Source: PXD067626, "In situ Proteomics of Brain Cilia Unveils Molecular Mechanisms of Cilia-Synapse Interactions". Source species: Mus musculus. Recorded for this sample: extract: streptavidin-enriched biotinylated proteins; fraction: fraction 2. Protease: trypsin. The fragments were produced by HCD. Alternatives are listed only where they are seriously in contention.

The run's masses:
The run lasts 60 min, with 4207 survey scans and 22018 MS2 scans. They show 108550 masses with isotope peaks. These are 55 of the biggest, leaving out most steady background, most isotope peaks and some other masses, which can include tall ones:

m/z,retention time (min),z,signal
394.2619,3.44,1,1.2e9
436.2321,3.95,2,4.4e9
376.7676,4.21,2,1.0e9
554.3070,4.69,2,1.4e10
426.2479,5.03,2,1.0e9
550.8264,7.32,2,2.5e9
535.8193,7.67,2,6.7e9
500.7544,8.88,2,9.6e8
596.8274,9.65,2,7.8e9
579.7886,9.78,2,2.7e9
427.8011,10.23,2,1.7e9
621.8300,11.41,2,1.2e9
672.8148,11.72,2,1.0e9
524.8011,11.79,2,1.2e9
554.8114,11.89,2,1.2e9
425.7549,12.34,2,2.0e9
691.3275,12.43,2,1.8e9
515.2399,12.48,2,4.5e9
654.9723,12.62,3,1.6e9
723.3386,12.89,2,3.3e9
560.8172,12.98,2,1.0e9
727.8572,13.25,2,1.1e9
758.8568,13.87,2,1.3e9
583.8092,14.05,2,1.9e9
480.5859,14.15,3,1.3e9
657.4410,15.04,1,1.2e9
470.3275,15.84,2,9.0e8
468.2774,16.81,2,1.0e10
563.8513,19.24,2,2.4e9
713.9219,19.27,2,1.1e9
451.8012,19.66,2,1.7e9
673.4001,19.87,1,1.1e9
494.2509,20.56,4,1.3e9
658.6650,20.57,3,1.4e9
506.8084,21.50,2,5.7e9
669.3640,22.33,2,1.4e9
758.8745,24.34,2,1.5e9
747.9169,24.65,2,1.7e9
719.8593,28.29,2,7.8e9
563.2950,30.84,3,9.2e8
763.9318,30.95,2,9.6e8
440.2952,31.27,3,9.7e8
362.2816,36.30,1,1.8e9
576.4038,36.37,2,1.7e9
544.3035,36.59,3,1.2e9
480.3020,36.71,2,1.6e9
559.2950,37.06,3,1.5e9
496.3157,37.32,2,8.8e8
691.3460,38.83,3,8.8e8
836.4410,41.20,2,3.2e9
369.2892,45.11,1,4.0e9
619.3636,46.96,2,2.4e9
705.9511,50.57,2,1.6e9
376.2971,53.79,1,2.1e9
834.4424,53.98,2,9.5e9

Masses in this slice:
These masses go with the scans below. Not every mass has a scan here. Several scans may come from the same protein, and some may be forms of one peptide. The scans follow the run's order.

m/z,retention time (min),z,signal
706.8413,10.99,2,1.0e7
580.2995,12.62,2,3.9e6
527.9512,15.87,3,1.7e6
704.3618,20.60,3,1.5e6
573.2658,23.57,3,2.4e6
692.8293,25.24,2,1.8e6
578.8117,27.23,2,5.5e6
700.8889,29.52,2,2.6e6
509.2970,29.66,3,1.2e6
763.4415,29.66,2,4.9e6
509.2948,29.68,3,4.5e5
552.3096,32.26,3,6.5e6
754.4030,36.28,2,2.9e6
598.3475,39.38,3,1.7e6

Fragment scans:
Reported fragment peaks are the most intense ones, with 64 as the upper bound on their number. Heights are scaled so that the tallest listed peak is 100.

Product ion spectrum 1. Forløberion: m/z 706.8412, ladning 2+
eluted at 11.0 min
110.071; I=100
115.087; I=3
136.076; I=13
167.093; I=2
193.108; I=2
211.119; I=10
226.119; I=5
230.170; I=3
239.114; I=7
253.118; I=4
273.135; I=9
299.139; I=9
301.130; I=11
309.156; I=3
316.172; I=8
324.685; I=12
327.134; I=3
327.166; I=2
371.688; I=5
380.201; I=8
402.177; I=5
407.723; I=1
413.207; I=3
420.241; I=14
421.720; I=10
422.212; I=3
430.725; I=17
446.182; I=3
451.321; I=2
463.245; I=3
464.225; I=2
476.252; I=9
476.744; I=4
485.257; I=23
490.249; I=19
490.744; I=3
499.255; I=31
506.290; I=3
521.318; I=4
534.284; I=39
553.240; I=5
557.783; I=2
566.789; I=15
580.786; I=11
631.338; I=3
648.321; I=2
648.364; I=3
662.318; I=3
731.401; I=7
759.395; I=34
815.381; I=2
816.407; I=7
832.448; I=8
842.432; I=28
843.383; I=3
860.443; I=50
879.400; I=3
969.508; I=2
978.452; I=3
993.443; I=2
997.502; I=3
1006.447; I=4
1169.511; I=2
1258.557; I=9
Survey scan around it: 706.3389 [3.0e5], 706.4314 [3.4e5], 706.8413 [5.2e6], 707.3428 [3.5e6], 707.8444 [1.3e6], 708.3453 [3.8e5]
Putative peptide: [TMTpro]-DNPQTHYYA - confident
Peak labels: imm(H) 110.071 | b5 860.443 | b2 534.284 | b4 759.395 | b6 2+ 499.255 | b5-H2O 842.432 | b6-H2O 2+ 490.249 | b1 420.241 | imm(Y) 136.076 | b7 2+ 580.786 | HY internal 301.130 | TH-CO internal 211.119 | HY-CO internal 273.135 | YY-CO internal 299.139 | a5 832.448 | TH internal 239.114 | a4 731.401 | PQ internal 226.119 | THY internal 402.177 | y4 553.240 | y2 253.118 | PQT-H2O internal 309.156 | YY internal 327.134 | b6 997.502 | b6-NH3 2+ 490.744 | b3 631.338 | b8 2+ 662.318 | y7 879.400 | a2 506.290 | a6 969.508 | PQT internal 327.166 | y8 993.443 | PQTH internal 464.225

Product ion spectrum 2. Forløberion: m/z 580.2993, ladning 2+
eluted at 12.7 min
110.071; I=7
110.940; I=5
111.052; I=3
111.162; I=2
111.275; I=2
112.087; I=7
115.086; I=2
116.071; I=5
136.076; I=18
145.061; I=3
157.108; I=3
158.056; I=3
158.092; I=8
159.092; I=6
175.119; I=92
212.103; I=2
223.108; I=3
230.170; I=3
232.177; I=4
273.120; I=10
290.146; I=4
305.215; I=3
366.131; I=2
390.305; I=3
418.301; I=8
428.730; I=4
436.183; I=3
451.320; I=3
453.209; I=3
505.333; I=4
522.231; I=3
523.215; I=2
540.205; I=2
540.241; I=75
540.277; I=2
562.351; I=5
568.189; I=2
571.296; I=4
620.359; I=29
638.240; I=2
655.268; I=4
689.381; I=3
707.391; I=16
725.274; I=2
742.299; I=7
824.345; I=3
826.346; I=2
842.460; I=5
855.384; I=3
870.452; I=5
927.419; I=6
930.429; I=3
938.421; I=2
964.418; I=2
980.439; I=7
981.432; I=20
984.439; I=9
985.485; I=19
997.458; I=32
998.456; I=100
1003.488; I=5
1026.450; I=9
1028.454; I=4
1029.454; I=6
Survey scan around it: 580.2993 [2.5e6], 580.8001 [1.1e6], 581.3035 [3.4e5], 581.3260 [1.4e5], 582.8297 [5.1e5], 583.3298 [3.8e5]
Putative peptide: [TMTpro]-LSDSYDR - confident
Peak labels: y1 175.119 | y4 540.241 | b3 620.359 | b6 985.485 | imm(Y) 136.076 | b4 707.391 | y2-NH3 273.120 | y1-NH3 158.092 | b1 418.301 | y6 742.299 | imm(R-NH3) 112.087 | b5 870.452 | a5 842.460 | y2 290.146 | prec-H2O 2+ 571.296 | b2 505.333 | y5 655.268 | cleaved tag 305.215 | y3 453.209 | a1 390.305 | b4-H2O 689.381 | y1-H2O 157.108 | y4-H2O 522.231 | y3-NH3 436.183 | y4-NH3 523.215 | y5-NH3 638.240 | DSY internal 366.131 | y6-NH3 725.274

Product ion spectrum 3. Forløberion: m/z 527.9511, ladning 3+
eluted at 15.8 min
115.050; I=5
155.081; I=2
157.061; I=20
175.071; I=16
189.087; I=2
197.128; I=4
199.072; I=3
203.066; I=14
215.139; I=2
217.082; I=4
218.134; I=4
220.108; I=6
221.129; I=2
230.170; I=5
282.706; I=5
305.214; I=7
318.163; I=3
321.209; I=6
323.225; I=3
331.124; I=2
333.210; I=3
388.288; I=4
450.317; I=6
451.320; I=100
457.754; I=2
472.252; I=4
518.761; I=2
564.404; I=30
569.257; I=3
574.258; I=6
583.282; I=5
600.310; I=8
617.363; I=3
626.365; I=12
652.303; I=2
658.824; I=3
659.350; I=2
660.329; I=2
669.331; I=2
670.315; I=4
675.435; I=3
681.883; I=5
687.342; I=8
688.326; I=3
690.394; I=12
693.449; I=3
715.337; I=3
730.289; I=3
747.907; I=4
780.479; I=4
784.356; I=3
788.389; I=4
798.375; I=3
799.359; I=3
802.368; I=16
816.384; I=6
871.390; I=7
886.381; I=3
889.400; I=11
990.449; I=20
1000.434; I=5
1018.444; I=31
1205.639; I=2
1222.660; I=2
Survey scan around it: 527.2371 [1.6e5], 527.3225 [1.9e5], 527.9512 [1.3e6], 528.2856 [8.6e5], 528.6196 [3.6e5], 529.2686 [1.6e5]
Putative peptide: SDQSRLDSELK[TMTpro] - confident
Peak labels: y1 451.320 | b9 1018.444 | y2 564.404 | a9 990.449 | b7 802.368 | a2 175.071 | b2 203.066 | y9 2+ 690.394 | y8 2+ 626.365 | b8 889.400 | b6 687.342 | b8-H2O 871.390 | cleaved tag 305.214 | b5 574.258 | y2 2+ 282.706 | b9-H2O 1000.434 | y9-NH3 2+ 681.883 | SE internal 217.082 | SRLD internal 472.252 | b6-NH3 670.315 | y4 780.479 | y10 2+ 747.907 | SE-H2O internal 199.072 | y8-H2O 2+ 617.363 | y3-H2O 675.435 | b7-H2O 784.356 | y3 693.449 | SE-CO internal 189.087 | a6 659.350 | b6-H2O 669.331 | b3 331.124

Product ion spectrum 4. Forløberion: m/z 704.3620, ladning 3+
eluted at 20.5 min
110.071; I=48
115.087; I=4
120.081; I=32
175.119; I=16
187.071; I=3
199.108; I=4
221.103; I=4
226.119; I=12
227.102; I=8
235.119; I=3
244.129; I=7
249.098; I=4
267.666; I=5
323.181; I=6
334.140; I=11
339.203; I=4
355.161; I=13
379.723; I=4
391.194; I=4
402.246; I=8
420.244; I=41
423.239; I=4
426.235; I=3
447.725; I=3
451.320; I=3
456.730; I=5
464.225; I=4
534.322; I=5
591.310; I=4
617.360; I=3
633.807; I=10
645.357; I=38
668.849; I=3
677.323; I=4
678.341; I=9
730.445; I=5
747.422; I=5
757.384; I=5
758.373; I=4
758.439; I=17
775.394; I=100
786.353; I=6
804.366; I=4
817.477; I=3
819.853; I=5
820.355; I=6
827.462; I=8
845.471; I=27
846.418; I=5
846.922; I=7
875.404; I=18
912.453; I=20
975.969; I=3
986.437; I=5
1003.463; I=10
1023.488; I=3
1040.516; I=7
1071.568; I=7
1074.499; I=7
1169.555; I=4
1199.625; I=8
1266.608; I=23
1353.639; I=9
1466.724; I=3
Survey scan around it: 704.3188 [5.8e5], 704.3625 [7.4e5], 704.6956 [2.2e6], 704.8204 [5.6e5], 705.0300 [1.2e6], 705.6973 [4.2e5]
Putative peptide: [TMTpro]-DPQLSPEQHPSSLSER - confident
Peak labels: y7 775.394 | imm(H) 110.071 | b1 420.244 | b3 645.357 | b5 845.471 | y11 1266.608 | y8 912.453 | b4 758.439 | y1 175.119 | PEQ internal 355.161 | PQ internal 226.119 | y11 2+ 633.807 | y6 678.341 | y12 1353.639 | b8 1199.625 | b5-H2O 827.462 | PE internal 227.102 | y15 2+ iso1 846.922 | b7 1071.568 | y9 1040.516 | y4-NH3 2+ 244.129 | y8 2+ 456.730 | y15 2+ 846.418 | y7-H2O 757.384 | a4 730.445 | PQL internal 339.203 | y5 591.310 | y12 2+ 677.323 | y10 1169.555 | y3 391.194 | y7-NH3 758.373 | PE-CO internal 199.108 | y8-H2O 2+ 447.725 | HP internal 235.119 | y9-NH3 1023.488 | y13 1466.724 | a5 817.477 | a3 617.360 | PQLS internal 426.235 | b9 2+ 668.849

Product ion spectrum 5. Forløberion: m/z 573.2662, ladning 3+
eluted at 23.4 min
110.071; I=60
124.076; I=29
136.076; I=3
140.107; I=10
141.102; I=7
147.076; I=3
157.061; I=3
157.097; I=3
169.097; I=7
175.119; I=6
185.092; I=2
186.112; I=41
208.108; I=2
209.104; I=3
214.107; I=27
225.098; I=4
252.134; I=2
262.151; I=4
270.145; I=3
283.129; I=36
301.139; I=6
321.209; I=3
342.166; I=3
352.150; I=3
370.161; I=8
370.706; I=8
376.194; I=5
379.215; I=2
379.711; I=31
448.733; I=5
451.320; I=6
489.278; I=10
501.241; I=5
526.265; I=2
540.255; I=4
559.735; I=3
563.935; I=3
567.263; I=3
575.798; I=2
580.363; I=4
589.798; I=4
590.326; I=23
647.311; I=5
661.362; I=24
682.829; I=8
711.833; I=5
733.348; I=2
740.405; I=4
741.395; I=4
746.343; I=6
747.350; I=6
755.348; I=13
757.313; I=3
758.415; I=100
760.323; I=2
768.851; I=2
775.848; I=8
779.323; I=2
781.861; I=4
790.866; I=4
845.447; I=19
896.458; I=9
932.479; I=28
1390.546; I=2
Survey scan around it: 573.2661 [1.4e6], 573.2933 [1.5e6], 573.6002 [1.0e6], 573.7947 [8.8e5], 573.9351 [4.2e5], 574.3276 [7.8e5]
Putative peptide: unassigned

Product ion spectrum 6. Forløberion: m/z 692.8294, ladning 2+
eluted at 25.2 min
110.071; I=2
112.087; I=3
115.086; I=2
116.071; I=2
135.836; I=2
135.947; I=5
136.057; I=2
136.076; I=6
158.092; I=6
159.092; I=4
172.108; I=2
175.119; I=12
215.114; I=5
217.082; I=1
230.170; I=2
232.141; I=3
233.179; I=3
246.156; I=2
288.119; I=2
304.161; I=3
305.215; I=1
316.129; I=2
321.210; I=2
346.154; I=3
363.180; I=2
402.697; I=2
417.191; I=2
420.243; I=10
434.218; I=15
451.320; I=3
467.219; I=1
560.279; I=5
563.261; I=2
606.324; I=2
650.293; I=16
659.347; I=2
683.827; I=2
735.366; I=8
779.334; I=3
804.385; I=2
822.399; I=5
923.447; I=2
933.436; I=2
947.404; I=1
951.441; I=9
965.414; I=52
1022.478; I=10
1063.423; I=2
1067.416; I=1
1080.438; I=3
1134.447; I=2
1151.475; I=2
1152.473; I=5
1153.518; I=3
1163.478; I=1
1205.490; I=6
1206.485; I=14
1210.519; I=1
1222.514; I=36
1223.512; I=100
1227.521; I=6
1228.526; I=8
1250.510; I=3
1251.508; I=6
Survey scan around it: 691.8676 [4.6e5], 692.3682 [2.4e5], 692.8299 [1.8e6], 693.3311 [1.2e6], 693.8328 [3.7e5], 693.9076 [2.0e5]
Putative peptide: [TMTpro]-DWESEAMGR - confident
Peak labels: y8 965.414 | y6 650.293 | y4 434.218 | y1 175.119 | b1 420.243 | b6 1022.478 | b5 951.441 | b3 735.366 | y1-NH3 158.092 | b4 822.399 | y2-NH3 215.114 | imm(W) 159.092 | y7 779.334 | y3-NH3 346.154 | imm(R-NH3) 112.087 | b7 1153.518 | y2 232.141 | b4-H2O 804.385 | a5 923.447 | b2 606.324 | SEA internal 288.119 | b5-H2O 933.436 | y5 563.261 | prec-H2O 2+ 683.827 | y3 363.180 | WE internal 316.129 | y4-NH3 417.191 | cleaved tag 305.215 | ES internal 217.082 | y8-H2O 947.404

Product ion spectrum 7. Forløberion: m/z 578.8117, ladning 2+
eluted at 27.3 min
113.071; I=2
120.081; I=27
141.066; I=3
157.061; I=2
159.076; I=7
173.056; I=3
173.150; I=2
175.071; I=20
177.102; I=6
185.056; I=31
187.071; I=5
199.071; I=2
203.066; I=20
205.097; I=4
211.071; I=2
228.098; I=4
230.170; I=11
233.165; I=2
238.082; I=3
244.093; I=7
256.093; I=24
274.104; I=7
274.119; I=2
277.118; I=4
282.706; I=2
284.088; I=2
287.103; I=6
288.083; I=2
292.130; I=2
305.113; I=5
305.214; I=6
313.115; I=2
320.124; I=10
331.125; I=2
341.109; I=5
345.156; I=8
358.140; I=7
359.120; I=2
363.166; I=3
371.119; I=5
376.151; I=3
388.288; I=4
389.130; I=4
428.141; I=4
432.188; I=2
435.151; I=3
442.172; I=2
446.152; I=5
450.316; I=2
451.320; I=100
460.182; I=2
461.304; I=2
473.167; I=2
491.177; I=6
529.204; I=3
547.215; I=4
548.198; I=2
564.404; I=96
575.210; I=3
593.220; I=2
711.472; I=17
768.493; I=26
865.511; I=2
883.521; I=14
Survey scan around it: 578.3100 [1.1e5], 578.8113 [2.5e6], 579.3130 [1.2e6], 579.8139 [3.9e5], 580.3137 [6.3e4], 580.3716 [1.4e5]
Putative peptide: DSADGFLK[TMTpro] - confident
Peak labels: y1 451.320 | y2 564.404 | b2-H2O 185.056 | imm(F) 120.081 | y4 768.493 | b3-H2O 256.093 | b2 203.066 | a2 175.071 | y3 711.472 | y5 883.521 | DGF internal 320.124 | SA internal 159.076 | b3 274.104 | ADG internal 244.093 | cleaved tag 305.214 | GF-CO internal 177.102 | AD internal 187.071 | b4-H2O 371.119 | b5 446.152 | b5-H2O 428.141 | b4 389.130 | GF internal 205.097 | DG internal 173.056 | b6-H2O 575.210 | SA-H2O internal 141.066 | b6 593.220 | y5-H2O 865.511 | SADG internal 331.125

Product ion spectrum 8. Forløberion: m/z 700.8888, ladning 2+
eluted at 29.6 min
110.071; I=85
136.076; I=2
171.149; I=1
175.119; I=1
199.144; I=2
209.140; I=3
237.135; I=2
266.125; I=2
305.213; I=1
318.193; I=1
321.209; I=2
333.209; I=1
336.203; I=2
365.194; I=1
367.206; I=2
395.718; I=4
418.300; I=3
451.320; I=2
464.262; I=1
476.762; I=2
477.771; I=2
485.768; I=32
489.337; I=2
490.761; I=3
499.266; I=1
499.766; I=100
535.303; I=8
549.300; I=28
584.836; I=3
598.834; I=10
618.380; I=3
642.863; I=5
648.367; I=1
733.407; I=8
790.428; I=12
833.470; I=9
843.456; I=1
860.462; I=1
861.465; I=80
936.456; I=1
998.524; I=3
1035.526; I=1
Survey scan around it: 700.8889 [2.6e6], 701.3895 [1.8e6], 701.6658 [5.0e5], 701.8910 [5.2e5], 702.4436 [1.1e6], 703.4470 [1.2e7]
Putative peptide: [TMTpro]-LAEDGAHVVVS - confident
Peak labels: b7 2+ 499.766 | imm(H) 110.071 | b6 861.465 | b8 2+ 549.300 | b5 790.428 | b9 2+ 598.834 | a6 833.470 | b4 733.407 | b7-H2O 2+ 490.761 | b1 418.300 | b3 618.380 | HV-CO internal 209.140 | b7 998.524 | HV internal 237.135 | b2 489.337 | HVV internal 336.203 | VV internal 199.144 | GAH internal 266.125 | VV-CO internal 171.149 | b6-H2O 843.456 | GAHV internal 365.194 | b10 2+ 648.367 | cleaved tag 305.213

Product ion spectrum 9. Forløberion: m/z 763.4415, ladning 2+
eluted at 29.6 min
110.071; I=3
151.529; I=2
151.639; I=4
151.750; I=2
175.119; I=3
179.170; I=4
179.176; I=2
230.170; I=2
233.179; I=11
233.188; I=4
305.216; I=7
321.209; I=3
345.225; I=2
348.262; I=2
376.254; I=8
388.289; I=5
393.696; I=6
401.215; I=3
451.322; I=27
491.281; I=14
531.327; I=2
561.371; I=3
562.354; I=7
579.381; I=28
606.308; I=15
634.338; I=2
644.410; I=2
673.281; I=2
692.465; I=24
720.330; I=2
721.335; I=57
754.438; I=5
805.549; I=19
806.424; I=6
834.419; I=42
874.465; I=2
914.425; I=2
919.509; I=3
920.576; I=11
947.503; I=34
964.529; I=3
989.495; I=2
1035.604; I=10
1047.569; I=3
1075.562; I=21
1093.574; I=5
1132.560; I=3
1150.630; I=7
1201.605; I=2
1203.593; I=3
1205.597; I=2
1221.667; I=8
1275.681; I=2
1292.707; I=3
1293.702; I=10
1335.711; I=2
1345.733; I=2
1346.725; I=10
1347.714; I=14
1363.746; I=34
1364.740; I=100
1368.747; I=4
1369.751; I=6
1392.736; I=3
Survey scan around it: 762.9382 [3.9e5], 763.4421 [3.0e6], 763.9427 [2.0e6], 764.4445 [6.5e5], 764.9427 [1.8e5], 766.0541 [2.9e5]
Putative peptide: [TMTpro]-ADDDIIQK[TMTpro] - confident
Peak labels: b4 721.335 | b5 834.419 | b6 947.503 | y2 579.381 | y1 451.322 | y3 692.465 | b7 1075.562 | y4 805.549 | b3 606.308 | b2 491.281 | y5 920.576 | y6 1035.604 | b1 376.254 | y2-NH3 562.354 | cleaved tag 305.216 | y7 1150.630 | a5 806.424 | prec-H2O 2+ 754.438 | a7 1047.569 | y2-H2O 561.371 | a6 919.509 | a1 348.262

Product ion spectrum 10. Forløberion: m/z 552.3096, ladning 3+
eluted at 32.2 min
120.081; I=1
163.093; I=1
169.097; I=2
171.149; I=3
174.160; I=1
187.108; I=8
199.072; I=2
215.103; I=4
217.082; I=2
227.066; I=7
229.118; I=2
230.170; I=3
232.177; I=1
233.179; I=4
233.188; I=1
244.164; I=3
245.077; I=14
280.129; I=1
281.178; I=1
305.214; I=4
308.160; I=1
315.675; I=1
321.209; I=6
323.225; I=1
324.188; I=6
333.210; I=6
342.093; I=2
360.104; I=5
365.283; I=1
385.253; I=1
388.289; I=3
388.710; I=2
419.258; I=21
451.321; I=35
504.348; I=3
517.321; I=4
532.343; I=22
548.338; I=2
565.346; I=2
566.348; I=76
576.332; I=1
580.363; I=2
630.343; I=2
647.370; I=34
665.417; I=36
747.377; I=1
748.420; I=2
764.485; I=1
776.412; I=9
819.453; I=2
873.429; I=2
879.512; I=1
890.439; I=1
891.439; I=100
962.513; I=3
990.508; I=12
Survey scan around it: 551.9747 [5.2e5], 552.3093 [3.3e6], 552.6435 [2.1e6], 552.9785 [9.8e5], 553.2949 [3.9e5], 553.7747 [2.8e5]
Putative peptide: [TMTpro]-NLDEDVVDK[TMTpro] - confident
Peak labels: b5 891.439 | y2 566.348 | y3 665.417 | y1 451.321 | b3 647.370 | b2 532.343 | b1 419.258 | DE internal 245.077 | b6 990.508 | b4 776.412 | DV-CO internal 187.108 | DE-H2O internal 227.066 | y3 2+ 333.210 | DED internal 360.104 | cleaved tag 305.214 | DV internal 215.103 | a2 504.348 | a6 962.513 | LD internal 229.118 | b5-H2O 873.429 | y2-H2O 548.338 | b3-NH3 630.343 | a4 748.420 | DED-H2O internal 342.093 | DE-CO internal 217.082 | y4 764.485 | y5 879.512

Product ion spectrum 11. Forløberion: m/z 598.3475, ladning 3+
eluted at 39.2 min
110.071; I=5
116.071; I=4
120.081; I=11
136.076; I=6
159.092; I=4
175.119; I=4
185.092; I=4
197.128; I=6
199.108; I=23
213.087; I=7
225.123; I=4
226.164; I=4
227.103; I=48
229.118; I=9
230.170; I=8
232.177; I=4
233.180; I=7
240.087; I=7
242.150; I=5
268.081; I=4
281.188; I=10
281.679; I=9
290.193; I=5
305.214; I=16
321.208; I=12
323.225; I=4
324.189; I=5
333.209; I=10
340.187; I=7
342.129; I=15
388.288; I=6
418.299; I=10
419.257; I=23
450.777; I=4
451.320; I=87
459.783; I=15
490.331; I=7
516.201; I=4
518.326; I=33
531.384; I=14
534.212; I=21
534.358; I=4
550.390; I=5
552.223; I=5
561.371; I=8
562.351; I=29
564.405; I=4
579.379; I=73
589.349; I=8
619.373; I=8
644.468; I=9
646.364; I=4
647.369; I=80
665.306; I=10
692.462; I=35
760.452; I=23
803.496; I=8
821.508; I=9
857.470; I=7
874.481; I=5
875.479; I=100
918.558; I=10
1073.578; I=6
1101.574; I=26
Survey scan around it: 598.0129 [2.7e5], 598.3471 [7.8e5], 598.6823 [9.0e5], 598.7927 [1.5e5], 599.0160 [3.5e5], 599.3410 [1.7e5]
Putative peptide: [TMTpro]-NVEIDPEIQK[TMTpro] - probable; alternatively [TMTpro]-NVELDPEIQK[TMTpro] - unlikely
Leucine and isoleucine cannot be told apart here.
Peak labels (top candidate): b5 875.479 | y1 451.320 | b3 647.369 | y2 579.379 | PE internal 227.103 | y3 692.462 | b2 518.326 | y2-NH3 562.351 | b7 1101.574 | PE-CO internal 199.108 | b4 760.452 | b1 419.257 | cleaved tag 305.214 | DPE internal 342.129 | y5 2+ 459.783 | y5 918.558 | VE internal 229.118 | y2-NH3 2+ 281.679 | y4 821.508 | a3 619.373 | y4-H2O 803.496 | y2-H2O 561.371 | PEI internal 340.187 | a2 490.331 | DP internal 213.087 | b5-H2O 857.470 | a7 1073.578 | IQ internal 242.150 | y2 2+ 290.193 | DP-CO internal 185.092 | y5-H2O 2+ 450.777 | y1 2+ 226.164

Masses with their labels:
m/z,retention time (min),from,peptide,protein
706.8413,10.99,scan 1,[TMTpro]-DNPQTHYYA,"TF of Bos taurus, a contaminant"
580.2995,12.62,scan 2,[TMTpro]-LSDSYDR,Pbld1 (or a close relative)
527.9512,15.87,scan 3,SDQSRLDSELK[TMTpro],"KRT1 of Homo sapiens (or a close relative), a contaminant"
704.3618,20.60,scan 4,[TMTpro]-DPQLSPEQHPSSLSER,Cobll1
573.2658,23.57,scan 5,not assigned,-
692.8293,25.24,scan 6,[TMTpro]-DWESEAMGR,Cobll1
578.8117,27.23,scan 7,DSADGFLK[TMTpro],"TF of Bos taurus, a contaminant"
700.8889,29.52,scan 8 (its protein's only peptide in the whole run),[TMTpro]-LAEDGAHVVVS,Dhrs4 (rests on one peptide)
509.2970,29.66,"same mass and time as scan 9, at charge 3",[TMTpro]-ADDDIIQK[TMTpro],Cobll1
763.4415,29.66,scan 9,[TMTpro]-ADDDIIQK[TMTpro],Cobll1
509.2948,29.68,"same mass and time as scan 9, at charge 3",[TMTpro]-ADDDIIQK[TMTpro],Cobll1
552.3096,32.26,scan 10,[TMTpro]-NLDEDVVDK[TMTpro],Sult1c2
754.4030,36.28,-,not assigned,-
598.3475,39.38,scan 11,[TMTpro]-NVEIDPEIQK[TMTpro],"KRT1 of Homo sapiens (or a close relative), a contaminant"

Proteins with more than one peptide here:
- Scans 1 and 7: 2 peptides of Serotransferrin (TF, Q29443, Bos taurus), a common contaminant. These scans cover residues 107-115 and 320-327 of its 704 residues.
- Scans 3 and 11: 2 peptides of Keratin, type II cytoskeletal 1 (KRT1, P04264, Homo sapiens), a common contaminant. These scans cover residues 166-175 and 247-257 of its 644 residues. 1 of the peptides could also come from a close relative.
- Scans 4, 6 and 9: 3 peptides of Cordon-bleu protein-like 1 (Cobll1, Q3UMF0). These scans cover residues 830-838, 989-1004 and 1016-1023 of its 1273 residues.